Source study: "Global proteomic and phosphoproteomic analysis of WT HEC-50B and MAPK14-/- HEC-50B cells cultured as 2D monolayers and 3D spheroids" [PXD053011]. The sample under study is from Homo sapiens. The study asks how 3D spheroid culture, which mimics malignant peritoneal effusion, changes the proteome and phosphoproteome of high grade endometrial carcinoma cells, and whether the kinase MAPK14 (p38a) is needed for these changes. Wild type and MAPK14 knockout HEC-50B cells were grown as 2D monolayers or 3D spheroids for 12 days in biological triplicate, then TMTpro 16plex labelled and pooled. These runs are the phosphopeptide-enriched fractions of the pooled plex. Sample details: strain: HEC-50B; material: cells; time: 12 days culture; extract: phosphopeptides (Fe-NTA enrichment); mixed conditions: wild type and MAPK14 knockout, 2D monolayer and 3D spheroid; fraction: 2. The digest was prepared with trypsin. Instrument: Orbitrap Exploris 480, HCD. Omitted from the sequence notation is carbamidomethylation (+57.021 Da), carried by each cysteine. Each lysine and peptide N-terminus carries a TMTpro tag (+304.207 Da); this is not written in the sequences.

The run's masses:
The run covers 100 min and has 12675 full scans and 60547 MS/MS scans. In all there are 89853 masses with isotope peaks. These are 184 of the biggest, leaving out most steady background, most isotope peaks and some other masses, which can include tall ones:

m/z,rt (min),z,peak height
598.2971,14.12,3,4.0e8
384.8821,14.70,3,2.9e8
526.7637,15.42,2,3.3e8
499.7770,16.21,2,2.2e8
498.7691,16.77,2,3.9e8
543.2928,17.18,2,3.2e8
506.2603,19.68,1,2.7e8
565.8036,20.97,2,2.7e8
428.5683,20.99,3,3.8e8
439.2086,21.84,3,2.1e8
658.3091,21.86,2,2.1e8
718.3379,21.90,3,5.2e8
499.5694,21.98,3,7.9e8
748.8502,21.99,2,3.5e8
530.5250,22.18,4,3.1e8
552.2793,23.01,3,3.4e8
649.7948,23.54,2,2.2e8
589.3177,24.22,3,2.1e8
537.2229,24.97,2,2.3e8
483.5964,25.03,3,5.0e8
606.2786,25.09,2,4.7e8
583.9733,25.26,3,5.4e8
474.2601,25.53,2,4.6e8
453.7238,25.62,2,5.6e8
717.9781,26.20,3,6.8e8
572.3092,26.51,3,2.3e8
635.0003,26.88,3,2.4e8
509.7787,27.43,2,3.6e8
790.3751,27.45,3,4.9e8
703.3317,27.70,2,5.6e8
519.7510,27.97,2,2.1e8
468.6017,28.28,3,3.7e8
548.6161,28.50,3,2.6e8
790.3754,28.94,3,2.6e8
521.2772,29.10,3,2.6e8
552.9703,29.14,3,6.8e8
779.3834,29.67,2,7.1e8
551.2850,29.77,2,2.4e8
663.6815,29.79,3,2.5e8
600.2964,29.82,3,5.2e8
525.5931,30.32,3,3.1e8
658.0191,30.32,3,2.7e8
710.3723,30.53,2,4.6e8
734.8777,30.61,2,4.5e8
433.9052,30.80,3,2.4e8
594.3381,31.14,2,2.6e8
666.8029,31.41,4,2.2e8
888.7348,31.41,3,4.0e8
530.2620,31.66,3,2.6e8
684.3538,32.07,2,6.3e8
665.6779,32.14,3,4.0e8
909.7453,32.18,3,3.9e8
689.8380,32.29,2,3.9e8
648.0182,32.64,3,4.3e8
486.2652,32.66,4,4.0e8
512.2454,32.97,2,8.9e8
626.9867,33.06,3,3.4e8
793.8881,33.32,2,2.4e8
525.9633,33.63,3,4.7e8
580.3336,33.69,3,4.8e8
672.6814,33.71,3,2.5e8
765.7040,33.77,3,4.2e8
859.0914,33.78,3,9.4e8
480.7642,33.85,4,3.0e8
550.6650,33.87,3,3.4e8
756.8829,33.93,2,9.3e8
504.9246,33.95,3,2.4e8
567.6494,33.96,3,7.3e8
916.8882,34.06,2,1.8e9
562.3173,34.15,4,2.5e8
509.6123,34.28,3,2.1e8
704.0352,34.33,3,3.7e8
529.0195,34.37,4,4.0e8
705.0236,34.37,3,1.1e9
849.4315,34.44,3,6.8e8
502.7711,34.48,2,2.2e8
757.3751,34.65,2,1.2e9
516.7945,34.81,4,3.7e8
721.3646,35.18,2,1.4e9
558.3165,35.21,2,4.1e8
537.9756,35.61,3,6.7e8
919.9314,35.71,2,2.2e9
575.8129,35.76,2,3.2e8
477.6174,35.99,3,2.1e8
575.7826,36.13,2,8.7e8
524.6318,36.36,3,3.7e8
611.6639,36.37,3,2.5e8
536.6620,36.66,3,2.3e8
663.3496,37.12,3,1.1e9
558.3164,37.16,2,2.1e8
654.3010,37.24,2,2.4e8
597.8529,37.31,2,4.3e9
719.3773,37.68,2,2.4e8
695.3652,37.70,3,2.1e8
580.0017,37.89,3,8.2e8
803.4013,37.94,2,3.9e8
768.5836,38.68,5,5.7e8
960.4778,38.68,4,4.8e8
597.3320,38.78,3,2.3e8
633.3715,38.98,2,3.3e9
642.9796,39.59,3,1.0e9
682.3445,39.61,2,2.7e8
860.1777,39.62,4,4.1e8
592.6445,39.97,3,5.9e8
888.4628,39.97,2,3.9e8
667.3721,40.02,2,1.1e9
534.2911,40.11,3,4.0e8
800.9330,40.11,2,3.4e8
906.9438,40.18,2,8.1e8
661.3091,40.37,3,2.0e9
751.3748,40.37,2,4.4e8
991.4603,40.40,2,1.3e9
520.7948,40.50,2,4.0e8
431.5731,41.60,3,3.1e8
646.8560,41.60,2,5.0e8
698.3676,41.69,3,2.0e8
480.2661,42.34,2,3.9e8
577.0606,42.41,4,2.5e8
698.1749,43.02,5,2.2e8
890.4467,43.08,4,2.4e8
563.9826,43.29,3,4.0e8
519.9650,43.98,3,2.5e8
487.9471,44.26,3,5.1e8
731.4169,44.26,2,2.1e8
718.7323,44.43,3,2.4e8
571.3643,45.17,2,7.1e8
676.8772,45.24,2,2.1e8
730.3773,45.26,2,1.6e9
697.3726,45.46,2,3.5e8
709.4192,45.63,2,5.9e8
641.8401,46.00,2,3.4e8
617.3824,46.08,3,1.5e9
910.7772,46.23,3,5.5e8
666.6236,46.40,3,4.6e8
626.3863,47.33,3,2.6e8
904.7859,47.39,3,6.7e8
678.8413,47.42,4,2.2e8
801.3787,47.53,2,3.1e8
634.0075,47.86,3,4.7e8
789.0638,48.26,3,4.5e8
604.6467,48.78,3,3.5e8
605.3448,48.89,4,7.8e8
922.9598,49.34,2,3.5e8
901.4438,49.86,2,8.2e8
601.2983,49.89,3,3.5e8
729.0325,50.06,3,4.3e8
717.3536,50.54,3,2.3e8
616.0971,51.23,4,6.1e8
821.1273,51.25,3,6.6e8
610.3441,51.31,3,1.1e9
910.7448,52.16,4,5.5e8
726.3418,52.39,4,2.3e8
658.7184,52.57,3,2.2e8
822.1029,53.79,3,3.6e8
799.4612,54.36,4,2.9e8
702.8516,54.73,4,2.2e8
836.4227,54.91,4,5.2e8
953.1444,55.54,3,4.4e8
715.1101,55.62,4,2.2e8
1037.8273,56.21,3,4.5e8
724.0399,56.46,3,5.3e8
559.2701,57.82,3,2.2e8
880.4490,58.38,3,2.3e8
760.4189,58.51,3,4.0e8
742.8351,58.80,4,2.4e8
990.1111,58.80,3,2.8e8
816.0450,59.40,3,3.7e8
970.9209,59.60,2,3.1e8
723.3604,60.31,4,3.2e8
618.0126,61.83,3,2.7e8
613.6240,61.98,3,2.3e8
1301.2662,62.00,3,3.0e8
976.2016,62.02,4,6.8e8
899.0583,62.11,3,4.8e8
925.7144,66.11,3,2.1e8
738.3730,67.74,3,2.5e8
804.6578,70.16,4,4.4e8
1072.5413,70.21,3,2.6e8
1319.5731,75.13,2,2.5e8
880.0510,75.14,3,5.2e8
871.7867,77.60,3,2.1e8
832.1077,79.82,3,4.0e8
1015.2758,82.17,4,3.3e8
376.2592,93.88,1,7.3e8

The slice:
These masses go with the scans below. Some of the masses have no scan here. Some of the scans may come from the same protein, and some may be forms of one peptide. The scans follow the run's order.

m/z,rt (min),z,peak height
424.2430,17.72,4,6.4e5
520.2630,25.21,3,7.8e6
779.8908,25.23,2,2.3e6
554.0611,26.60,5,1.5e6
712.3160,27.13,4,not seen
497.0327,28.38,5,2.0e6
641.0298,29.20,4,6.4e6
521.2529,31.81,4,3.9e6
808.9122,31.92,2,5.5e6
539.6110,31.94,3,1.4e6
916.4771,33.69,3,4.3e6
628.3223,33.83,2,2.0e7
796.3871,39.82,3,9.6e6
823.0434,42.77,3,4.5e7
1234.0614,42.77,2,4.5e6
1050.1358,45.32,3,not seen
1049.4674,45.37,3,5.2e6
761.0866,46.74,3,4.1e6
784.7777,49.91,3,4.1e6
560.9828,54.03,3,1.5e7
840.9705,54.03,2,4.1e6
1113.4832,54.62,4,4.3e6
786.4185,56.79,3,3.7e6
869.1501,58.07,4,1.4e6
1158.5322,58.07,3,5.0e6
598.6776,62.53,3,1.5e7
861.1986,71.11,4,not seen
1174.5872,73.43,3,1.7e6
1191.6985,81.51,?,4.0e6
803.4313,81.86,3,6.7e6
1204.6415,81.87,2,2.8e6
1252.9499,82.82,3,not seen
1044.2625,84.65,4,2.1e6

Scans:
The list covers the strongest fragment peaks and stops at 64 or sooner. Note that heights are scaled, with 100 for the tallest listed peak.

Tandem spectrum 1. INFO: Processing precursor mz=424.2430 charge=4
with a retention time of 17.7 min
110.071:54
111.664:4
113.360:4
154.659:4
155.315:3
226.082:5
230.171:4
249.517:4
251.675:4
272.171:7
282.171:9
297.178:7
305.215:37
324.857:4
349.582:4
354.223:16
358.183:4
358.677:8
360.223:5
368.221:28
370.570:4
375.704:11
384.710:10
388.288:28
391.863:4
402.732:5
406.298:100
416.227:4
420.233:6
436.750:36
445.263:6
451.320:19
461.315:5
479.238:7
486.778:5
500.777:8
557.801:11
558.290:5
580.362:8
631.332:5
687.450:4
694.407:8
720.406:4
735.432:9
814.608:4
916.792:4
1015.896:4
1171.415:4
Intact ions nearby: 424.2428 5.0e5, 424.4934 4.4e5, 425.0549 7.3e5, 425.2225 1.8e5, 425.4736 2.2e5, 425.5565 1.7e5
Identified fragments: [(451.320, "y1"), (580.362, "y2"), (694.407, "y3"), (461.315, "b1"), (735.432, "b3"), (368.221, "b3^2"), (436.750, "b4^2"), (500.777, "b5^2"), (557.801, "b6^2"), (282.171, "y2-NH3^2"), (402.732, "y4-H2O^2"), (110.071, "Imm-H"), (305.215, "intact tag")]
Leading candidate: RHHHQNEK (prob. 99%)
From: Sodium bicarbonate cotransporter 3 (SLC4A7, Q9Y6M7)

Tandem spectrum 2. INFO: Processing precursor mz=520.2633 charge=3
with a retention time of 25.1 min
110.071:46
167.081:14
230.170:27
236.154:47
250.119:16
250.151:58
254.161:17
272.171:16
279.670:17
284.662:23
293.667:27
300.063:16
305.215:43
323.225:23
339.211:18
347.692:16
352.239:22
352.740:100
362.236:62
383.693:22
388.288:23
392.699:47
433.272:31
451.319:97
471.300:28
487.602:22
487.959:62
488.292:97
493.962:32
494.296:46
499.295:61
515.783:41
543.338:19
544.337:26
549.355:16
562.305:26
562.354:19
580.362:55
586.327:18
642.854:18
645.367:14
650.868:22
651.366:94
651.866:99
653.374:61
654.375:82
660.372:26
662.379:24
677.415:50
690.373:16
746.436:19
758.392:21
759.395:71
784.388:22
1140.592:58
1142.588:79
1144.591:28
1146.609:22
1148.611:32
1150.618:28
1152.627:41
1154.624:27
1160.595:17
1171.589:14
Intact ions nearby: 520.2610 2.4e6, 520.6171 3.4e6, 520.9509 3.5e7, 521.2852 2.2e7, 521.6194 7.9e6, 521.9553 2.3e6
Identified fragments: [(451.319, "y1"), (580.362, "y2"), (677.415, "y3"), (339.211, "y3^2"), (362.236, "b1"), (499.295, "b2"), (250.151, "b2^2"), (586.327, "b3"), (293.667, "b3^2"), (562.354, "y2-H2O"), (746.436, "y4-H3PO4"), (284.662, "b3-H2O^2"), (784.388, "b5-H3PO4"), (392.699, "b5-H3PO4^2"), (471.300, "a2"), (487.602, "prec-H3PO4^3"), (110.071, "Imm-H"), (305.215, "intact tag")]
Leading candidate: GHSES(ph)PEK (prob. 98%)
From: Sorting nexin-29 (SNX29, Q8TEQ0) (or a close relative)

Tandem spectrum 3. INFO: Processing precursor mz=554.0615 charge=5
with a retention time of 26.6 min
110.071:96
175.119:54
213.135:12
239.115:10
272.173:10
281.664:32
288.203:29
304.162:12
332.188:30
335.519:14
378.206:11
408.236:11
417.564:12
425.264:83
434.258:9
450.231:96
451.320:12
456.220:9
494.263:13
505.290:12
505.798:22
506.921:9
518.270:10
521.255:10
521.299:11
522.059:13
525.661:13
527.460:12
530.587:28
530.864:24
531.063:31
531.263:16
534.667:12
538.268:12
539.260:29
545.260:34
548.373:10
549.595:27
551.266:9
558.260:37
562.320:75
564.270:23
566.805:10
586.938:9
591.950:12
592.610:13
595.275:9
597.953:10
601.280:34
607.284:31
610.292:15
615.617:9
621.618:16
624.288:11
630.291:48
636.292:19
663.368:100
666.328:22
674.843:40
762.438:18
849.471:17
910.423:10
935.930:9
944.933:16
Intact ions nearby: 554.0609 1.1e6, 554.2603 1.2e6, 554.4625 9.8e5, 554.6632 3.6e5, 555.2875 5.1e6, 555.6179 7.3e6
Identified fragments: [(175.119, "y1"), (288.203, "y2"), (425.264, "y3"), (213.135, "y3^2"), (562.320, "y4"), (281.664, "y4^2"), (663.368, "y5"), (332.188, "y5^2"), (762.438, "y6"), (849.471, "y7"), (518.270, "y9^2"), (434.258, "b1"), (335.519, "b5^3"), (566.805, "b6^2"), (378.206, "b6^3"), (674.843, "b8^2"), (450.231, "b8^3"), (408.236, "y3-NH3"), (610.292, "y11-H3PO4^2"), (494.263, "b5-NH3^2"), (666.328, "b8-NH3^2"), (910.423, "b13-H3PO4^2"), (239.115, "TH internal"), (110.071, "Imm-H")]
Leading candidate: ERREEQTDTS(ph)DGESVTHHIR (prob. 75%); else ERREEQTDT(ph)SDGESVTHHIR (prob. 20%)
Same sequence; the site is what is uncertain.
From: Guanine nucleotide-binding protein-like 1 (GNL1, P36915)

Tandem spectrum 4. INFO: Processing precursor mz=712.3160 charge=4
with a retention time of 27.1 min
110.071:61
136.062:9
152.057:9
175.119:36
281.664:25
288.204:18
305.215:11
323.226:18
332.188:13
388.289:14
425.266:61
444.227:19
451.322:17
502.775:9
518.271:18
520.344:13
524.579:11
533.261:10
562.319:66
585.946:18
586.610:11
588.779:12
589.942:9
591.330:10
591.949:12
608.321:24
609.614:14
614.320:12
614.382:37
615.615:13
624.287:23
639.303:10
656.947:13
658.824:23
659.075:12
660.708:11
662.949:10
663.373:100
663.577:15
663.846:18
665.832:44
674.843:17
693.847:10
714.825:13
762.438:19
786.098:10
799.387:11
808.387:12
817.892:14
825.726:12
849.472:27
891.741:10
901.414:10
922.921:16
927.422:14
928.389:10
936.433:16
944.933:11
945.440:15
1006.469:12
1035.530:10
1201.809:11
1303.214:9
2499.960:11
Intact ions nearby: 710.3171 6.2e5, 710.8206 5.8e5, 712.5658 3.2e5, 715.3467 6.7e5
Identified fragments: [(175.119, "y1"), (288.204, "y2"), (425.266, "y3"), (562.319, "y4"), (281.664, "y4^2"), (663.373, "y5"), (332.188, "y5^2"), (762.438, "y6"), (849.472, "y7"), (1035.530, "y9"), (518.271, "y9^2"), (502.775, "b5^2"), (714.825, "b8^2"), (608.321, "b7-H3PO4^2"), (665.832, "b8-H3PO4^2"), (110.071, "Imm-H"), (305.215, "intact tag")]
Leading candidate: ERREEQT(ph)DTS(ph)DGESVTHHIR (prob. 60%); else ERREEQT(ph)DT(ph)SDGESVTHHIR (prob. 35%)
Same sequence; the site is what is uncertain.
From: Guanine nucleotide-binding protein-like 1 (GNL1, P36915)

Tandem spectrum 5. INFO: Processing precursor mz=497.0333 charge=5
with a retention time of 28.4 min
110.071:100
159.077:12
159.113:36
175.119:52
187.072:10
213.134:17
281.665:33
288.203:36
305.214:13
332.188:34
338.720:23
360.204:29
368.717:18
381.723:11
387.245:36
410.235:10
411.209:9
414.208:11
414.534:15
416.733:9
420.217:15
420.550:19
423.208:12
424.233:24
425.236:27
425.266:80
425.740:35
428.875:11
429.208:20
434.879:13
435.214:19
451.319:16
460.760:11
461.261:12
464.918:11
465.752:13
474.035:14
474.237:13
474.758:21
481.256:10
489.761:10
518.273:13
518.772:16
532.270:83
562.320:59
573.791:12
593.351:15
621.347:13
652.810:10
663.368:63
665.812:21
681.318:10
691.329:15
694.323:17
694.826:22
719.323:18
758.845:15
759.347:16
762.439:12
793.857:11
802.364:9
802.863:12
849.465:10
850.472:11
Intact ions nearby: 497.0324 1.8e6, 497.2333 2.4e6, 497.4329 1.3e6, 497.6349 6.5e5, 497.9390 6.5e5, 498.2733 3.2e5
Identified fragments: [(175.119, "y1"), (288.203, "y2"), (425.266, "y3"), (213.134, "y3^2"), (562.320, "y4"), (281.665, "y4^2"), (663.368, "y5"), (332.188, "y5^2"), (762.439, "y6"), (381.723, "y6^2"), (849.465, "y7"), (425.236, "y7^2"), (489.761, "y8^2"), (518.273, "y9^2"), (360.204, "b3^2"), (424.233, "b4^2"), (474.758, "b5^2"), (532.270, "b6^2"), (465.752, "b5-H2O^2"), (573.791, "b7-H3PO4^2"), (159.077, "GE-CO internal"), (187.072, "GE internal"), (110.071, "Imm-H"), (305.214, "intact tag"), (518.772, "y9^2 M+1")]
Leading candidate: REEQTDT(ph)SDGESVTHHIR (prob. 75%); else REEQTDTS(ph)DGESVTHHIR (prob. 15%); else REEQT(ph)DTSDGESVTHHIR (prob. 5%)
Same sequence; the site is what is uncertain.
From: Guanine nucleotide-binding protein-like 1 (GNL1, P36915)

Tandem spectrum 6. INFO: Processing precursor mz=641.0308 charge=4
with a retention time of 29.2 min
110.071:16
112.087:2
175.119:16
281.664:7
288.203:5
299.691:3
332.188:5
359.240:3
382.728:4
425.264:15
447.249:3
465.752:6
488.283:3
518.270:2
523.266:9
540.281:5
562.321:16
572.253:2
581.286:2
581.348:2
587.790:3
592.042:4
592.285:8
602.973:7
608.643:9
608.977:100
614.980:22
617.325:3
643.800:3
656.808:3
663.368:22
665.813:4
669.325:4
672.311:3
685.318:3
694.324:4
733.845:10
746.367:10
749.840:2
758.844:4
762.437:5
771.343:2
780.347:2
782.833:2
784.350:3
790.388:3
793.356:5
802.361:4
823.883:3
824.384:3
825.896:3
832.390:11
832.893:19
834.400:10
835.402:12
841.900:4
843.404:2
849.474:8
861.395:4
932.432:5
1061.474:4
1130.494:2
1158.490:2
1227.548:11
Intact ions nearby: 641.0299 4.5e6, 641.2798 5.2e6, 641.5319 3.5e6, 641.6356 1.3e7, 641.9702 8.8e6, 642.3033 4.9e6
Identified fragments: [(175.119, "y1"), (288.203, "y2"), (425.264, "y3"), (562.321, "y4"), (281.664, "y4^2"), (663.368, "y5"), (332.188, "y5^2"), (762.437, "y6"), (849.474, "y7"), (518.270, "y9^2"), (572.253, "b6^2"), (465.752, "b5-H3PO4^2"), (523.266, "b6-H3PO4^2"), (110.071, "Imm-H"), (112.087, "Imm-R-NH3")]
Leading candidate: REEQT(ph)DTS(ph)DGESVTHHIR (prob. 65%); else REEQT(ph)DT(ph)SDGESVTHHIR (prob. 30%)
Same sequence; the site is what is uncertain.
From: Guanine nucleotide-binding protein-like 1 (GNL1, P36915)

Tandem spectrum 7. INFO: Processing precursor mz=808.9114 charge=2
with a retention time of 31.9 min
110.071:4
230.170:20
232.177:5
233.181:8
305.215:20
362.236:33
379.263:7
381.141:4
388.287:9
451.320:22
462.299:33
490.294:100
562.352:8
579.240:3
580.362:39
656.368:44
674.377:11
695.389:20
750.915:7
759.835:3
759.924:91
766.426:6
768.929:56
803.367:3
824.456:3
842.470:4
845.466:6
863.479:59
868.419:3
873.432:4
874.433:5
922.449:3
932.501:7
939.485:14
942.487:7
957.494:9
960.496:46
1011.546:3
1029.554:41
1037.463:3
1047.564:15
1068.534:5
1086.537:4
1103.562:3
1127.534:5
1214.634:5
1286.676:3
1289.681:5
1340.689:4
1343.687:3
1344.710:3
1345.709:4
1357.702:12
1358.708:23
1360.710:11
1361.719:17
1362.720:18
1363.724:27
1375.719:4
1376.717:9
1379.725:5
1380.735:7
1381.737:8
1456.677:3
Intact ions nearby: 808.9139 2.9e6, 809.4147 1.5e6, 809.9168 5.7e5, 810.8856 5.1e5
Identified fragments: [(451.320, "y1"), (580.362, "y2"), (695.389, "y3"), (766.426, "y4"), (863.479, "y5"), (1127.534, "y7"), (362.236, "b1"), (490.294, "b2"), (1037.463, "b7"), (562.352, "y2-H2O"), (845.466, "y5-H2O"), (932.501, "y6-H3PO4"), (1029.554, "y7-H3PO4"), (656.368, "b4-H3PO4"), (824.456, "b6-H3PO4"), (939.485, "b7-H3PO4"), (1068.534, "b8-H3PO4"), (462.299, "a2"), (759.924, "prec-H3PO4^2"), (305.215, "intact tag")]
Leading candidate: GQPS(ph)PADEK (prob. 99%)
From: Vacuolar protein sorting-associated protein 4B (VPS4B, O75351)

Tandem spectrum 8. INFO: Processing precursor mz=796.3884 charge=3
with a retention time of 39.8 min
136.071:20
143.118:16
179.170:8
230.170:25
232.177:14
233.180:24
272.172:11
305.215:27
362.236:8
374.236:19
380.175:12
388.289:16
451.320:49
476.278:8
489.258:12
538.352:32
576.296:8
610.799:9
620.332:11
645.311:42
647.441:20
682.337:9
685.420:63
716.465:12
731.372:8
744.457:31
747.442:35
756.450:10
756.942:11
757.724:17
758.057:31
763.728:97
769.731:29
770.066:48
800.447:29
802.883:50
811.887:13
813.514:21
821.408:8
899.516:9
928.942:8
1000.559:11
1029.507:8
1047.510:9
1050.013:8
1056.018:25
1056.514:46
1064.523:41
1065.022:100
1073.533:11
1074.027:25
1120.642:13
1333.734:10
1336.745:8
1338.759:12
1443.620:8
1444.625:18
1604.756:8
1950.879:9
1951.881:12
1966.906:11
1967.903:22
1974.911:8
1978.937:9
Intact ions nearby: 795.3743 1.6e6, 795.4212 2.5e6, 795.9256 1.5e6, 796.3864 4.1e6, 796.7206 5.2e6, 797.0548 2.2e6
Identified fragments: [(451.320, "y1"), (538.352, "y2"), (685.420, "y3"), (800.447, "y4"), (899.516, "y5"), (1000.559, "y6"), (362.236, "b1"), (476.278, "b2"), (620.332, "b4"), (821.408, "b7"), (489.258, "b8^2"), (610.799, "b10^2"), (645.311, "b11-H3PO4^2"), (1604.756, "b14-H3PO4"), (802.883, "b14-H3PO4^2"), (763.728, "prec-H3PO4^3"), (305.215, "intact tag")]
Leading candidate: GNGSGGSRENS(ph)TVDFSK (prob. 99%)
From: Sodium bicarbonate cotransporter 3 (SLC4A7, Q9Y6M7)

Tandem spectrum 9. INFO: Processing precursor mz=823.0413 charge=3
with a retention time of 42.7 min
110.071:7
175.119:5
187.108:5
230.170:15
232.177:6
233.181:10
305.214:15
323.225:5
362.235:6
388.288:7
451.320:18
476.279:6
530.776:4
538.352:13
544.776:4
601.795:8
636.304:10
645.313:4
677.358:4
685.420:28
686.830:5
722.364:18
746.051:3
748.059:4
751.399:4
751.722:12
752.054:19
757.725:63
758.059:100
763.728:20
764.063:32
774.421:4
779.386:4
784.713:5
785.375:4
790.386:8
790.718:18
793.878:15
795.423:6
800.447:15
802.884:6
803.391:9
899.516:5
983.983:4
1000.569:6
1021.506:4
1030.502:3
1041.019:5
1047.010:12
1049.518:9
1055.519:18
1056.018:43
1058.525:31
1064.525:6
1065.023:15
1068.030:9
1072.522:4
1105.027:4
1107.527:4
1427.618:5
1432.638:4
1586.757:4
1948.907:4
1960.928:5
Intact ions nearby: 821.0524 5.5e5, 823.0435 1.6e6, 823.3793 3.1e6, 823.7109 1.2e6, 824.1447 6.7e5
Against scan 8, the neutral mass is about 79.96 Da heavier. Recurring here: scan 8's b1, b2, y1, y2, y3, y4, y5 and y6.
Identified fragments: [(451.320, "y1"), (538.352, "y2"), (685.420, "y3"), (800.447, "y4"), (899.516, "y5"), (1000.569, "y6"), (362.235, "b1"), (476.279, "b2"), (677.358, "b5"), (803.391, "b7-H3PO4"), (544.776, "b9-H3PO4^2"), (601.795, "b10-H3PO4^2"), (790.386, "prec-H3PO4^3"), (305.214, "intact tag"), (790.718, "prec-H3PO4^3 M+1")]
Leading candidate: GNGSGGS(ph)RENS(ph)TVDFSK (prob. 65%); else GNGSGGS(ph)RENST(ph)VDFSK (prob. 20%); else GNGS(ph)GGSRENS(ph)TVDFSK (prob. 10%)
Same sequence; the site is what is uncertain.
From: Sodium bicarbonate cotransporter 3 (SLC4A7, Q9Y6M7)

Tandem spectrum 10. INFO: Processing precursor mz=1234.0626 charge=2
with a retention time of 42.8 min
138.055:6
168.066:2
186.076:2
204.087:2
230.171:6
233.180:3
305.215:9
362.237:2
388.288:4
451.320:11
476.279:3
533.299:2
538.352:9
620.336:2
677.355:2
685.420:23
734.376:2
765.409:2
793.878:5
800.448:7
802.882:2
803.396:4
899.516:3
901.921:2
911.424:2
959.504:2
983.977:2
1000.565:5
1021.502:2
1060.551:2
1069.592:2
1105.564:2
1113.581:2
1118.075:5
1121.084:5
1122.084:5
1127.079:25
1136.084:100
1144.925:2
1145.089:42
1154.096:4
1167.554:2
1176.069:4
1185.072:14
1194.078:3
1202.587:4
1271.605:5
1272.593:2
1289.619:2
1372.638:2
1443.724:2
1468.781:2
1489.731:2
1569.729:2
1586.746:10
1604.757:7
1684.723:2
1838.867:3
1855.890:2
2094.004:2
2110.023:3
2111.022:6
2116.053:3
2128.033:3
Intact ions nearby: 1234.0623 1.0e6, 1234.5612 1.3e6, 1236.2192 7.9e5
Compared with scan 8, this peptide measures about 79.97 Da heavier. Recurring here: scan 8's b2, b4, y1, y2, y3, y4, y5 and y6.
Identified fragments: [(451.320, "y1"), (538.352, "y2"), (685.420, "y3"), (800.448, "y4"), (899.516, "y5"), (1000.565, "y6"), (1167.554, "y7"), (362.237, "b1"), (476.279, "b2"), (533.299, "b3"), (620.336, "b4"), (677.355, "b5"), (734.376, "b6"), (1069.592, "y7-H3PO4"), (1468.781, "y10-H3PO4"), (803.396, "b7-H3PO4"), (959.504, "b8-H3PO4"), (1202.587, "b10-H3PO4"), (1684.723, "b14-H3PO4"), (1185.072, "prec-H3PO4^2"), (305.215, "intact tag")]
Leading candidate: GNGSGGS(ph)RENS(ph)TVDFSK (prob. 80%); else GNGSGGS(ph)RENST(ph)VDFSK (prob. 15%)
Same sequence; the site is what is uncertain.
From: Sodium bicarbonate cotransporter 3 (SLC4A7, Q9Y6M7)

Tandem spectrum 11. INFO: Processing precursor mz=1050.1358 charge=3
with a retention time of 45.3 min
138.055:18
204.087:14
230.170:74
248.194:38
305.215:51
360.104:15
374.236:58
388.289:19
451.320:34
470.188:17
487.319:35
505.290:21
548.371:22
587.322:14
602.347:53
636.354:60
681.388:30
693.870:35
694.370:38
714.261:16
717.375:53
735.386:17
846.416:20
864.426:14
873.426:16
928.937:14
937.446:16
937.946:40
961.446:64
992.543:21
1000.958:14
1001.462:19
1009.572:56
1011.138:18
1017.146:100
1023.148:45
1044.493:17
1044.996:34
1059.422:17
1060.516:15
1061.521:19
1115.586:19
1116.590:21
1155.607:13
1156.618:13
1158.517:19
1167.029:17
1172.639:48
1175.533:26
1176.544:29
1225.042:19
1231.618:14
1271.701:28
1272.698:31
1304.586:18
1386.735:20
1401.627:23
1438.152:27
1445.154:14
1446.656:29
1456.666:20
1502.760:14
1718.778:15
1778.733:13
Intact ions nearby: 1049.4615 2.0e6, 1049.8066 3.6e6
Identified fragments: [(451.320, "y1"), (1009.572, "y7"), (505.290, "y7^2"), (1172.639, "y8"), (1271.701, "y9"), (636.354, "y9^2"), (1386.735, "y10"), (693.870, "y10^2"), (937.446, "y14^2"), (1044.493, "y16^2"), (1059.422, "b6"), (992.543, "y7-NH3"), (1155.607, "y8-NH3"), (928.937, "y14-NH3^2"), (487.319, "b2-H3PO4"), (602.347, "b3-H3PO4"), (717.375, "b4-H3PO4"), (846.416, "b5-H3PO4"), (961.446, "b6-H3PO4"), (1060.516, "b7-H3PO4"), (1175.533, "b8-H3PO4"), (1304.586, "b9-H3PO4"), (360.104, "DDE internal"), (305.215, "intact tag"), (694.370, "y10^2 M+1"), (937.946, "y14^2 M+1"), (1044.996, "y16^2 M+1"), (1061.521, "b7-H3PO4 M+1"), (1156.618, "y8-NH3 M+1"), (1176.544, "b8-H3PO4 M+1"), (1272.698, "y9 M+1")]
Leading candidate: S(ph)IDDEDVDENEDDVYGNSSGRK at M+2 (prob. 75%); else S(ph)IDDEDVDEN(deam)EDDVYGNSSGRK at M+1 (prob. 25%)
Deamidation and a 13C precursor both add about 1 Da.
From: Sorting nexin-29 (SNX29, Q8TEQ0) (or a close relative)

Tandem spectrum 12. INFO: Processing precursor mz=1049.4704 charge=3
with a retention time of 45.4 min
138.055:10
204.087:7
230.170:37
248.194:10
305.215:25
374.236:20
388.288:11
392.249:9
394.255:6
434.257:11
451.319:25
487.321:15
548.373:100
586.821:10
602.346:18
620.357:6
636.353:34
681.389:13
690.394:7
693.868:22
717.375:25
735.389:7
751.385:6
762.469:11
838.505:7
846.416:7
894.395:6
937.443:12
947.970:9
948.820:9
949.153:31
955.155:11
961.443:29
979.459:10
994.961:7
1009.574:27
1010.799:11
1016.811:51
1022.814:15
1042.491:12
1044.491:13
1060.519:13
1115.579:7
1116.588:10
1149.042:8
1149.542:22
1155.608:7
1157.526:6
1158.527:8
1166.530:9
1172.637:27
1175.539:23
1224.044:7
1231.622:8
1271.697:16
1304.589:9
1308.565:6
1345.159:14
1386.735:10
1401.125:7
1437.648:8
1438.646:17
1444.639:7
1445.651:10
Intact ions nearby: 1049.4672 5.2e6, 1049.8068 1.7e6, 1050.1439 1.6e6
Identified fragments: [(451.319, "y1"), (838.505, "y5"), (1009.574, "y7"), (1172.637, "y8"), (586.821, "y8^2"), (1271.697, "y9"), (636.353, "y9^2"), (1386.735, "y10"), (693.868, "y10^2"), (751.385, "y11^2"), (937.443, "y14^2"), (994.961, "y15^2"), (1044.491, "y16^2"), (1166.530, "y18^2"), (1224.044, "y19^2"), (1155.608, "y8-NH3"), (1157.526, "y18-H2O^2"), (487.321, "b2-H3PO4"), (602.346, "b3-H3PO4"), (717.375, "b4-H3PO4"), (846.416, "b5-H3PO4"), (961.443, "b6-H3PO4"), (1060.519, "b7-H3PO4"), (1175.539, "b8-H3PO4"), (1304.589, "b9-H3PO4"), (1016.811, "prec-H3PO4^3"), (305.215, "intact tag")]
Leading candidate: S(ph)IDDEDVDENEDDVYGNSSGRK (prob. 99%)
From: Sorting nexin-29 (SNX29, Q8TEQ0) (or a close relative)

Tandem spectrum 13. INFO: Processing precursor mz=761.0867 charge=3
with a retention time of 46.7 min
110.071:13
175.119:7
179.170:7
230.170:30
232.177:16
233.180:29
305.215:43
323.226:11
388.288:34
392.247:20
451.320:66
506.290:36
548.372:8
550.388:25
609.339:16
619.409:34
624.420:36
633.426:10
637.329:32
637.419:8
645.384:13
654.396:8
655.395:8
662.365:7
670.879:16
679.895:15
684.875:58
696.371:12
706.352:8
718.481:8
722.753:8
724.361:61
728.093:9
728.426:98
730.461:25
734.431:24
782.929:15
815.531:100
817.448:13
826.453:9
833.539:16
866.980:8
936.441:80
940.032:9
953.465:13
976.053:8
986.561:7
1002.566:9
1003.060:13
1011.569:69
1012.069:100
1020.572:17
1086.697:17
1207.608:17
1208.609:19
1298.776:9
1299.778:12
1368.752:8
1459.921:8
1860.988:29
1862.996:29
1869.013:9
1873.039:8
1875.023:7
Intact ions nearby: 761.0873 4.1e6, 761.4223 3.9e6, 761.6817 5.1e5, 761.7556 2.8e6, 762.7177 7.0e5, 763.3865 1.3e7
Identified fragments: [(451.320, "y1"), (550.388, "y2"), (392.247, "b1"), (506.290, "b2"), (637.329, "b3"), (724.361, "b4"), (936.441, "b6"), (1368.752, "b7"), (684.875, "b7^2"), (782.929, "b9^2"), (619.409, "y3-H3PO4"), (718.481, "y4-H3PO4"), (815.531, "y5-H3PO4"), (624.420, "y6-H3PO4^2"), (1459.921, "y8-H3PO4"), (730.461, "y8-H3PO4^2"), (706.352, "b4-H2O"), (817.448, "b10-H3PO4^2"), (866.980, "b11-H3PO4^2"), (609.339, "a3"), (696.371, "a4"), (728.426, "prec-H3PO4^3"), (305.215, "intact tag")]
Leading candidate: SNMSPDKPVS(ph)VK (prob. 99%)
From: a variant or close relative of Sodium bicarbonate cotransporter 3 (SLC4A7, Q9Y6M7)

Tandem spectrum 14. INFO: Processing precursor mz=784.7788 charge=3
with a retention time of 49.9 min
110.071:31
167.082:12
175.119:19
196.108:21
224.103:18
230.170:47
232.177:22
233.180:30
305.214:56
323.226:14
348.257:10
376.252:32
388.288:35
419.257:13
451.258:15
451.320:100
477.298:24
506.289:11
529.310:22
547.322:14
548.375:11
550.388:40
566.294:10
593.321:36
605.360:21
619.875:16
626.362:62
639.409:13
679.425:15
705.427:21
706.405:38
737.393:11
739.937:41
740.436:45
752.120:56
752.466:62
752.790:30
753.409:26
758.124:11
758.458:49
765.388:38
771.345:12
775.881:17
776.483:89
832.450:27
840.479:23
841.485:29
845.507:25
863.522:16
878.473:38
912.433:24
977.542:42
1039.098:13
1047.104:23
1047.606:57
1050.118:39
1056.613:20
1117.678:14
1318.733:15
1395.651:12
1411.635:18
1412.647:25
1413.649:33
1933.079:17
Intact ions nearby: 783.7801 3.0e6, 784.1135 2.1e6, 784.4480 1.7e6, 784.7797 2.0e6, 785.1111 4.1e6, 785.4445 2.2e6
Identified fragments: [(451.320, "y1"), (550.388, "y2"), (679.425, "y3"), (776.483, "y4"), (376.252, "b1"), (477.298, "b2"), (605.360, "b3"), (765.388, "b4"), (878.473, "b5"), (977.542, "b6"), (705.427, "b7^2"), (845.507, "y5-H3PO4"), (639.409, "y6-H3PO4^2"), (739.937, "b8-H3PO4^2"), (348.257, "a1"), (737.393, "a4"), (752.120, "prec-H3PO4^3"), (305.214, "intact tag"), (740.436, "b8-H3PO4^2 M+1")]
Leading candidate: ATQCLVKS(ph)PEVK (prob. 99%)
From: WD repeat-containing protein 62 (WDR62, O43379)

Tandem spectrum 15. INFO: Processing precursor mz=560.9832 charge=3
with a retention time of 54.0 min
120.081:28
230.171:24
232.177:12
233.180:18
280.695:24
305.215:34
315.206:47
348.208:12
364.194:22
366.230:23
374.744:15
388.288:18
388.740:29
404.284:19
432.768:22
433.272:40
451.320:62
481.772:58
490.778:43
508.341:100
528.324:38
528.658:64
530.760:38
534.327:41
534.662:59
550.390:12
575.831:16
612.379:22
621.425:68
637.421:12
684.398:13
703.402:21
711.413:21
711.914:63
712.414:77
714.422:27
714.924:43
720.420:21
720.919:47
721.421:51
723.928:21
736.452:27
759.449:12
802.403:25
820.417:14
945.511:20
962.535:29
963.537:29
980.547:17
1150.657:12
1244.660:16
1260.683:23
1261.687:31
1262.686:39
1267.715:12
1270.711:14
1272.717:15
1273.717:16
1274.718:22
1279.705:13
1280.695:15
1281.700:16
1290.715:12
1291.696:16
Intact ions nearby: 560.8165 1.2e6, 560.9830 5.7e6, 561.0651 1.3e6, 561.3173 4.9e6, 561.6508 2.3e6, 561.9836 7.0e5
Identified fragments: [(451.320, "y1"), (508.341, "y2"), (621.425, "y3"), (736.452, "y4"), (404.284, "b1"), (280.695, "b2^2"), (364.194, "b3^2"), (530.760, "b6^2"), (315.206, "b3-H3PO4^2"), (388.740, "b4-H3PO4^2"), (962.535, "b6-H3PO4"), (481.772, "b6-H3PO4^2"), (528.324, "prec-H3PO4^3"), (120.081, "Imm-F"), (305.215, "intact tag"), (528.658, "prec-H3PO4^3 M+1"), (963.537, "b6-H3PO4 M+1")]
Leading candidate: VRS(ph)FADIGK (prob. 99%)
From: Sodium bicarbonate cotransporter 3 (SLC4A7, Q9Y6M7) (or a close relative)

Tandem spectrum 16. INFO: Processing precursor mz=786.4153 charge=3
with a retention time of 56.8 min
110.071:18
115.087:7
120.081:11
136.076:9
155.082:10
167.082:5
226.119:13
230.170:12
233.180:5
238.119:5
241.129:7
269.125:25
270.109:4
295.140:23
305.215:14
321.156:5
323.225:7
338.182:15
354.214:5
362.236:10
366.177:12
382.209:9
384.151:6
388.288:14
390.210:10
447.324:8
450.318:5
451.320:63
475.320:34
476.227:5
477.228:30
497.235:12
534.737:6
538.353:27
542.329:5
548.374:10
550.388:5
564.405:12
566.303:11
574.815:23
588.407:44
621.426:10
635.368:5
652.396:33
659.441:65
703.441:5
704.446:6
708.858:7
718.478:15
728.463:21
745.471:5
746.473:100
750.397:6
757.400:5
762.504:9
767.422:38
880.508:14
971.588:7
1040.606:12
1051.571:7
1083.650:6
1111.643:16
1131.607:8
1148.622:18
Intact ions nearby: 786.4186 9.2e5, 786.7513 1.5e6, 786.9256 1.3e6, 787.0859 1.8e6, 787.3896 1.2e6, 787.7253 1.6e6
Identified fragments: [(451.320, "y1"), (538.353, "y2"), (652.396, "y3"), (767.422, "y4"), (880.508, "y5"), (1051.571, "y7"), (1148.622, "y8"), (574.815, "y8^2"), (362.236, "b1"), (475.320, "b2"), (588.407, "b3"), (659.441, "b4"), (746.473, "b5"), (971.588, "b7"), (635.368, "y3-NH3"), (750.397, "y4-NH3"), (1131.607, "y8-NH3"), (566.303, "y8-NH3^2"), (757.400, "y12-H3PO4^2"), (728.463, "b5-H2O"), (1040.606, "b8-H3PO4"), (1111.643, "b9-H3PO4"), (447.324, "a2"), (718.478, "a5"), (155.082, "PG internal"), (226.119, "PQ internal"), (269.125, "PGN internal"), (382.209, "PGNL internal"), (497.235, "PGNLD internal"), (305.215, "intact tag")]
Leading candidate: GILASPQS(ph)APGNLDNSK (prob. 99%)
From: Sodium bicarbonate cotransporter 3 (SLC4A7, Q9Y6M7)

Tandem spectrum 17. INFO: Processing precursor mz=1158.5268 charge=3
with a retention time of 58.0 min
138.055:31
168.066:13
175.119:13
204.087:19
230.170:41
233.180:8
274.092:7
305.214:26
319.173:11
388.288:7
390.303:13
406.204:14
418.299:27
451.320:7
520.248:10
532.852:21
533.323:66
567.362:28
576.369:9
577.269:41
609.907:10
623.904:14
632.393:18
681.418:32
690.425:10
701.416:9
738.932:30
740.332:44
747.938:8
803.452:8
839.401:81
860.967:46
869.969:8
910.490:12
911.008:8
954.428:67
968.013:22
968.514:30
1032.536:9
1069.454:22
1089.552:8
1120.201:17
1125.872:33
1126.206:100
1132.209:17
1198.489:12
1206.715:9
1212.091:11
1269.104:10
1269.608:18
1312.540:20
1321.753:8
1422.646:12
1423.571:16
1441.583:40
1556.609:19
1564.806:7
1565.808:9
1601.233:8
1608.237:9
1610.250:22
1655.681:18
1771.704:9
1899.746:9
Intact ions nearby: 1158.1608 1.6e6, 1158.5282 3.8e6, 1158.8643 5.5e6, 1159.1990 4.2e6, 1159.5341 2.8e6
Identified fragments: [(175.119, "y1"), (319.173, "y3"), (406.204, "y4"), (520.248, "y5"), (577.269, "y6"), (740.332, "y7"), (839.401, "y8"), (954.428, "y9"), (1069.454, "y10"), (1198.489, "y11"), (1312.540, "y12"), (1441.583, "y13"), (1556.609, "y14"), (1655.681, "y15"), (1899.746, "y17"), (418.299, "b1"), (533.323, "b2"), (632.393, "b3"), (532.852, "b4^2"), (1423.571, "y13-H2O"), (567.362, "b5-H3PO4^2"), (623.904, "b6-H3PO4^2"), (681.418, "b7-H3PO4^2"), (738.932, "b8-H3PO4^2"), (803.452, "b9-H3PO4^2"), (860.967, "b10-H3PO4^2"), (968.013, "b12-H3PO4^2"), (1032.536, "b13-H3PO4^2"), (1089.552, "b14-H3PO4^2"), (1269.104, "b17-H3PO4^2"), (1601.233, "b24-H3PO4^2"), (390.303, "a1"), (1125.872, "prec-H3PO4^3"), (305.214, "intact tag"), (968.514, "b12-H3PO4^2 M+1"), (1126.206, "prec-H3PO4^3 M+1"), (1269.608, "b17-H3PO4^2 M+1")]
Leading candidate: LDVKS(ph)IDDEDVDENEDDVYGNSSGR (prob. 99%)
From: Sorting nexin-29 (SNX29, Q8TEQ0) (or a close relative)

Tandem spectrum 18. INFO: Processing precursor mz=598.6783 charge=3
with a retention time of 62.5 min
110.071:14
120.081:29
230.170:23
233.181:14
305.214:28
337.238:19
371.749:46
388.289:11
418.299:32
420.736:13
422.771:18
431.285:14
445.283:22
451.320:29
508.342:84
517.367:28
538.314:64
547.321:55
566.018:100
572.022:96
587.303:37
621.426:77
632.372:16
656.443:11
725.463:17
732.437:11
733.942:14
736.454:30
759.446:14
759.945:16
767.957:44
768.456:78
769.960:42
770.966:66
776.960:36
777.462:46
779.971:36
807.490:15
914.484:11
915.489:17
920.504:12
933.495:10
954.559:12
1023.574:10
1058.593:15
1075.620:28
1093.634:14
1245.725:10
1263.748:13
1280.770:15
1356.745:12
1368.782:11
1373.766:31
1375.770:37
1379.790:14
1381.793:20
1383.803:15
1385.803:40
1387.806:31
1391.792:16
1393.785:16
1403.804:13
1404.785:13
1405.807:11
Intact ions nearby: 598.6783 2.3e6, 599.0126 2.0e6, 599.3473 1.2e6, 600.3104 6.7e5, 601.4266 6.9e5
Relative to scan 15, this peptide measures about 113.09 Da heavier. Recurring here: scan 15's y1, y2, y3 and y4. Shifted by that mass, divided by the ion's charge: that scan's b1 to 517.367 (b2 here), b2^2 to 337.238 (b3^2 here), b3^2 to 420.736 (b4^2 here), b6^2 to 587.303 (b7^2 here).
Identified fragments: [(451.320, "y1"), (508.342, "y2"), (621.426, "y3"), (736.454, "y4"), (807.490, "y5"), (954.559, "y6"), (418.299, "b1"), (517.367, "b2"), (337.238, "b3^2"), (420.736, "b4^2"), (587.303, "b7^2"), (1023.574, "y7-H3PO4"), (656.443, "b3-NH3"), (371.749, "b4-H3PO4^2"), (445.283, "b5-H3PO4^2"), (1075.620, "b7-H3PO4"), (538.314, "b7-H3PO4^2"), (1245.725, "b9-H3PO4"), (566.018, "prec-H3PO4^3"), (120.081, "Imm-F"), (305.214, "intact tag")]
Leading candidate: LVRS(ph)FADIGK (prob. 70%); else IVRS(ph)FADIGK (prob. 25%)
The sequence fits with Ile and with Leu.
From: Sodium bicarbonate cotransporter 3 (SLC4A7, Q9Y6M7) (or a close relative)

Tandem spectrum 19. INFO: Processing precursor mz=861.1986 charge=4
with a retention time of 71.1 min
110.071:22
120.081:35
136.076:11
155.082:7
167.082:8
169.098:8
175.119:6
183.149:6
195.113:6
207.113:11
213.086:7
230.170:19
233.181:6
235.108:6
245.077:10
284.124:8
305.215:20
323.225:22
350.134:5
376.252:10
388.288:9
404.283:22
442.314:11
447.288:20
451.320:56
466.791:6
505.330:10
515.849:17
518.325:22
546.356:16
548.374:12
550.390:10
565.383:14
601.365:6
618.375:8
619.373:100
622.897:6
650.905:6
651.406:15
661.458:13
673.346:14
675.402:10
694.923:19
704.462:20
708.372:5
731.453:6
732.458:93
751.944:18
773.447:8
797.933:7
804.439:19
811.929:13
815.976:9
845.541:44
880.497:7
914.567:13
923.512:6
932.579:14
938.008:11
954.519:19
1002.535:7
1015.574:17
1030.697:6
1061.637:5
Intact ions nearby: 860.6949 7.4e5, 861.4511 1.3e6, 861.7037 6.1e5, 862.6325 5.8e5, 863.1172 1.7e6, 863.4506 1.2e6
Identified fragments: [(451.320, "y1"), (442.314, "y2^2"), (1030.697, "y3"), (515.849, "y3^2"), (565.383, "y4^2"), (622.897, "y5^2"), (651.406, "y6^2"), (694.923, "y7^2"), (751.944, "y8^2"), (815.976, "y9^2"), (880.497, "y10^2"), (938.008, "y11^2"), (1002.535, "y12^2"), (404.283, "b1"), (505.330, "b2"), (619.373, "b3"), (732.458, "b4"), (845.541, "b5"), (932.579, "b6"), (601.365, "b3-H2O"), (914.567, "b6-H2O"), (1061.637, "b7-H2O"), (704.462, "a4"), (207.113, "SF-CO internal"), (235.108, "SF internal"), (245.077, "DE internal"), (350.134, "SFD internal"), (120.081, "Imm-F"), (305.215, "intact tag")]
Leading candidate: VTNIISFDDEEDEQNSGDVFKK (prob. 99%)
From: Sorting nexin-29 (SNX29, Q8TEQ0)

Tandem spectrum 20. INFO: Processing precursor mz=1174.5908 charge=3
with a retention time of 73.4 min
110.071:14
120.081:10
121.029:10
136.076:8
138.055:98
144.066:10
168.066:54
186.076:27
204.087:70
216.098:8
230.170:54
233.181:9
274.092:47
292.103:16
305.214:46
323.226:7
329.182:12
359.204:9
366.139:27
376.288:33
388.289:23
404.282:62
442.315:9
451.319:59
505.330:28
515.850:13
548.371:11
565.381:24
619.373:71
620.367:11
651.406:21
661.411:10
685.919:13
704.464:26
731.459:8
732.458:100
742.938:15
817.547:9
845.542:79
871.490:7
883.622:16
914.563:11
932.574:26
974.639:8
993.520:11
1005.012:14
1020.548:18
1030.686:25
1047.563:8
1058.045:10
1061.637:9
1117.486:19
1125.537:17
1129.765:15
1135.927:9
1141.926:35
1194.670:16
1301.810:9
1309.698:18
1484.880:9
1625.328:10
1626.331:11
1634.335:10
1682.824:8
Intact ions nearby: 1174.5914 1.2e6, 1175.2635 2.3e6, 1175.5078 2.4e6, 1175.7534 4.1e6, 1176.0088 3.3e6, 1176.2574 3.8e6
Against scan 19, the neutral mass is about 79.99 Da heavier. The peaks in common include scan 19's b5, b6, y1, y2^2, y3, y3^2, y4^2 and y6^2.
Identified fragments: [(451.319, "y1"), (883.622, "y2"), (442.315, "y2^2"), (1030.686, "y3"), (515.850, "y3^2"), (1129.765, "y4"), (565.381, "y4^2"), (1301.810, "y6"), (651.406, "y6^2"), (404.282, "b1"), (505.330, "b2"), (619.373, "b3"), (732.458, "b4"), (845.542, "b5"), (932.574, "b6"), (1194.670, "b8"), (1309.698, "b9"), (685.919, "y7-H3PO4^2"), (1484.880, "y8-H3PO4"), (742.938, "y8-H3PO4^2"), (871.490, "y10-H3PO4^2"), (993.520, "y12-H3PO4^2"), (1058.045, "y13-H3PO4^2"), (914.563, "b6-H2O"), (1061.637, "b7-H2O"), (376.288, "a1"), (704.464, "a4"), (817.547, "a5"), (1141.926, "prec-H3PO4^3"), (216.098, "TN internal"), (329.182, "TNI internal"), (120.081, "Imm-F"), (305.214, "intact tag")]
Leading candidate: VTNIISFDDEEDEQNS(ph)GDVFKK (prob. 99%)
From: Sorting nexin-29 (SNX29, Q8TEQ0)

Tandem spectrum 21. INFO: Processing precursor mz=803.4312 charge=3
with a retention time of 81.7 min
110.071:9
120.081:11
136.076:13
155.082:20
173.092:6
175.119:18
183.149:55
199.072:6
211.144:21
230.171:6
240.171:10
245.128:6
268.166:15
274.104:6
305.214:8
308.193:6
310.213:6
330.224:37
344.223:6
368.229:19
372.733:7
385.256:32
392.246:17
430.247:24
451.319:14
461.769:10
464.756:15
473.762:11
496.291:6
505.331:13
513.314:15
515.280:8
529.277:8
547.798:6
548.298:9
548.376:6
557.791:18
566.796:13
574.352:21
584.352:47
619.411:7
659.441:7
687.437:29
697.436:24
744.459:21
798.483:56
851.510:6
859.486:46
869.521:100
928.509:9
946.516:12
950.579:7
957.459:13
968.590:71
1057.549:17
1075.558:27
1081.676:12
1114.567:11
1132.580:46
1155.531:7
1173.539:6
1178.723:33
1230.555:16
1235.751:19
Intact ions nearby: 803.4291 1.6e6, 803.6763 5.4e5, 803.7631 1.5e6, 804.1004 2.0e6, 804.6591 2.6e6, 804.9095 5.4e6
Identified fragments: [(175.119, "y1"), (385.256, "y3"), (513.314, "y4"), (584.352, "y5"), (697.436, "y6"), (798.483, "y7"), (869.521, "y8"), (968.590, "y9"), (1081.676, "y10"), (1178.723, "y11"), (1235.751, "y12"), (392.246, "b1"), (505.331, "b2"), (957.459, "b6"), (1173.539, "b8"), (1230.555, "b9"), (368.229, "y3-NH3"), (496.291, "y4-NH3"), (851.510, "y8-H2O"), (950.579, "y9-H2O"), (574.352, "b3-H3PO4"), (687.437, "b4-H3PO4"), (744.459, "b5-H3PO4"), (859.486, "b6-H3PO4"), (946.516, "b7-H3PO4"), (1075.558, "b8-H3PO4"), (1155.531, "b8-H2O"), (1132.580, "b9-H3PO4"), (155.082, "GP internal"), (173.092, "AT internal"), (183.149, "PI-CO internal"), (211.144, "PI internal"), (268.166, "GPI internal"), (274.104, "SEG internal"), (310.213, "PIV internal"), (305.214, "intact tag")]
Leading candidate: SIS(ph)LGDSEGPIVATLAQPLR (prob. 99%)
From: WD repeat-containing protein 62 (WDR62, O43379)

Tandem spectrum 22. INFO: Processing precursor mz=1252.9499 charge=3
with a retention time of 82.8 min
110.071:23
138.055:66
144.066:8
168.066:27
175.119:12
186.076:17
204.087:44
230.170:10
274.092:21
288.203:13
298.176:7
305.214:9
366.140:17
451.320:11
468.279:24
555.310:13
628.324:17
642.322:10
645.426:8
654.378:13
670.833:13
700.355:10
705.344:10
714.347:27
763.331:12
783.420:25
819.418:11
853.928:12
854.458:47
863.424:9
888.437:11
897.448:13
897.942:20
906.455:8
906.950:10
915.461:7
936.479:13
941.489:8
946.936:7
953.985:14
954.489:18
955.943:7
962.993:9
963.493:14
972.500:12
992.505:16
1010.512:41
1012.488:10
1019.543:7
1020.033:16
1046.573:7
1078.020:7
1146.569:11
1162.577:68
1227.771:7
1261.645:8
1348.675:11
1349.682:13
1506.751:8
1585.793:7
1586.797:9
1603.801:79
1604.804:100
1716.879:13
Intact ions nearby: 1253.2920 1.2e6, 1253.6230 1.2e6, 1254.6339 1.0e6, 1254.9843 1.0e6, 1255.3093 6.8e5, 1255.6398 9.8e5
Identified fragments: [(175.119, "y1"), (288.203, "y2"), (936.479, "y8"), (1162.577, "y10"), (1261.645, "y11"), (1348.675, "y12"), (1506.751, "y14"), (1603.801, "y15"), (1716.879, "y16"), (468.279, "b1"), (555.310, "b2"), (654.378, "b3"), (783.420, "b4"), (854.458, "b5"), (941.489, "b6"), (1585.793, "y15-H2O"), (1010.512, "b7-H3PO4"), (763.331, "b12-H2O^2"), (915.461, "b16-H3PO4^2"), (298.176, "SPL internal"), (110.071, "Imm-H"), (305.214, "intact tag"), (1349.682, "y12 M+1"), (1586.797, "y15-H2O M+1"), (1604.804, "y15 M+1")]
Leading candidate: YSVEASS(ph)PGHGSPLSSLLPSASVPESMTISELR (prob. 80%); else YSVEASSPGHGS(ph)PLSSLLPSASVPESMTISELR (prob. 10%)
Same sequence; the site is what is uncertain.
From: Sorting nexin-29 (SNX29, Q8TEQ0)

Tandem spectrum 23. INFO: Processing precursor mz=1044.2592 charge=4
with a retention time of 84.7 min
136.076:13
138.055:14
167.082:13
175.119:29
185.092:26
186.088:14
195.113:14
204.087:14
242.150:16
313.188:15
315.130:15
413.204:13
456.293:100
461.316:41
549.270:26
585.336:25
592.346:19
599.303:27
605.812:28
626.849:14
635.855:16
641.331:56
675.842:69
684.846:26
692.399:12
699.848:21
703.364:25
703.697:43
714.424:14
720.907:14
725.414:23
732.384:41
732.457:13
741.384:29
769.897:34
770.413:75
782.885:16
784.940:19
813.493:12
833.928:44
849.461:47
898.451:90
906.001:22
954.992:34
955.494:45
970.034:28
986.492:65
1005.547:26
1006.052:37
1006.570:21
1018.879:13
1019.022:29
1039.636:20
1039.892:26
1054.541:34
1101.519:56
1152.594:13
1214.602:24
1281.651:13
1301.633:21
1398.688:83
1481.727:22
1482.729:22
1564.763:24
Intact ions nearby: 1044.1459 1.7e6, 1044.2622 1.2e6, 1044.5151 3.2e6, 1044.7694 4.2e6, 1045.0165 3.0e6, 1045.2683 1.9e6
Identified fragments: [(175.119, "y1"), (456.293, "y4"), (585.336, "y5"), (770.413, "y7"), (986.492, "y9"), (1101.519, "y10"), (1214.602, "y11"), (1301.633, "y12"), (1398.688, "y13"), (699.848, "y13^2"), (461.316, "b1"), (549.270, "b7^2"), (605.812, "b8^2"), (1281.651, "b9"), (641.331, "b9^2"), (684.846, "b10^2"), (741.384, "b11^2"), (769.897, "b12^2"), (833.928, "b13^2"), (898.451, "b14^2"), (954.992, "b15^2"), (1019.022, "b16^2"), (1054.541, "b17^2"), (1481.727, "y14-H3PO4"), (714.424, "b4-H3PO4"), (813.493, "b5-H3PO4"), (592.346, "b9-H3PO4^2"), (635.855, "b10-H3PO4^2"), (675.842, "b10-H2O^2"), (692.399, "b11-H3PO4^2"), (732.384, "b11-H2O^2"), (720.907, "b12-H3PO4^2"), (784.940, "b13-H3PO4^2"), (849.461, "b14-H3PO4^2"), (906.001, "b15-H3PO4^2"), (970.034, "b16-H3PO4^2"), (1005.547, "b17-H3PO4^2"), (1152.594, "b19-H2O^2"), (167.082, "PS-H2O internal"), (185.092, "PS internal"), (186.088, "GQ internal"), (242.150, "LQ internal"), (313.188, "LQA internal"), (315.130, "GQE internal"), (413.204, "PSLD internal"), (955.494, "b15^2 M+1"), (1006.052, "b17-H3PO4^2 M+1"), (1482.729, "y14-H3PO4 M+1")]
Leading candidate: RPSS(ph)VGELASLGQELQAITTATT(ph)PSLDSEGQEPALR (prob. 45%); else RPS(ph)SVGELASLGQELQAITTATT(ph)PSLDSEGQEPALR (prob. 40%)
Same sequence; the site is what is uncertain.
From: WD repeat-containing protein 62 (WDR62, O43379)

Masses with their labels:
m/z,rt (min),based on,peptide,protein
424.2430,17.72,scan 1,RHHHQNEK,SLC4A7
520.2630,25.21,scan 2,GHSES(ph)PEK,SNX29 (or a close relative)
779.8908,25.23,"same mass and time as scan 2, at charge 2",GHSES(ph)PEK,SNX29 (or a close relative)
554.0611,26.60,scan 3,ERREEQTDTS(ph)DGESVTHHIR (site uncertain),GNL1
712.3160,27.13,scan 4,ERREEQT(ph)DTS(ph)DGESVTHHIR (site uncertain),GNL1
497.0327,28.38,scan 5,REEQTDT(ph)SDGESVTHHIR (site uncertain),GNL1
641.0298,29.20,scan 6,REEQT(ph)DTS(ph)DGESVTHHIR (site uncertain),GNL1
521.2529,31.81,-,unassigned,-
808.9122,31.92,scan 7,GQPS(ph)PADEK,VPS4B
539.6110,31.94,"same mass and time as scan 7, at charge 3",GQPS(ph)PADEK,VPS4B
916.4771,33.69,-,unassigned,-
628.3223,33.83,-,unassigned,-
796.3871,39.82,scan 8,GNGSGGSRENS(ph)TVDFSK,SLC4A7
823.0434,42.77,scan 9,GNGSGGS(ph)RENS(ph)TVDFSK (site uncertain),SLC4A7
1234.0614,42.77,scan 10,GNGSGGS(ph)RENS(ph)TVDFSK (site uncertain),SLC4A7
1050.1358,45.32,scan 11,S(ph)IDDEDVDENEDDVYGNSSGRK at M+2 (uncertain),SNX29 (or a close relative)
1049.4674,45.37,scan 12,S(ph)IDDEDVDENEDDVYGNSSGRK,SNX29 (or a close relative)
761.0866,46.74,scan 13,SNMSPDKPVS(ph)VK,a variant or close relative of SLC4A7
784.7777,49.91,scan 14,ATQCLVKS(ph)PEVK,WDR62
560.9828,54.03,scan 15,VRS(ph)FADIGK,SLC4A7 (or a close relative)
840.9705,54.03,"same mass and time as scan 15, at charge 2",VRS(ph)FADIGK,SLC4A7 (or a close relative)
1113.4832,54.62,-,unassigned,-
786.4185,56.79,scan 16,GILASPQS(ph)APGNLDNSK,SLC4A7
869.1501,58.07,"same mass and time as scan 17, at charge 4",LDVKS(ph)IDDEDVDENEDDVYGNSSGR,SNX29 (or a close relative)
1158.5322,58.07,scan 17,LDVKS(ph)IDDEDVDENEDDVYGNSSGR,SNX29 (or a close relative)
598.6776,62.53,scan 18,LVRS(ph)FADIGK (I or L uncertain),SLC4A7 (or a close relative)
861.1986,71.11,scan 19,VTNIISFDDEEDEQNSGDVFKK,SNX29
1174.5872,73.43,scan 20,VTNIISFDDEEDEQNS(ph)GDVFKK,SNX29
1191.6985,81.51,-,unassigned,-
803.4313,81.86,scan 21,SIS(ph)LGDSEGPIVATLAQPLR,WDR62
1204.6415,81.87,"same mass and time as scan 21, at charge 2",SIS(ph)LGDSEGPIVATLAQPLR,WDR62
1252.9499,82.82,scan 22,YSVEASS(ph)PGHGSPLSSLLPSASVPESMTISELR (site uncertain),SNX29
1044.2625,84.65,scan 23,RPSS(ph)VGELASLGQELQAITTATT(ph)PSLDSEGQEPALR (site uncertain),WDR62

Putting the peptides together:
- Scans 1, 8, 9, 10, 13, 15, 16 and 18: 6 peptides of Sodium bicarbonate cotransporter 3 (SLC4A7, Q9Y6M7) or of its close relatives.
- Scans 2, 11, 12, 17, 19, 20 and 22: 5 peptides of Sorting nexin-29 (SNX29, Q8TEQ0). These scans cover residues 263-284, 340-365, 368-375 and 439-471 of its 813 residues. 3 of the peptides could also come from a close relative.
- Scans 3, 4, 5 and 6: 2 peptides of Guanine nucleotide-binding protein-like 1 (GNL1, P36915). These scans cover residues 42-61 of its 607 residues.
- Scans 14, 21 and 23: 3 peptides of WD repeat-containing protein 62 (WDR62, O43379). These scans cover residues 1116-1127 and 1226-1281 of its 1518 residues.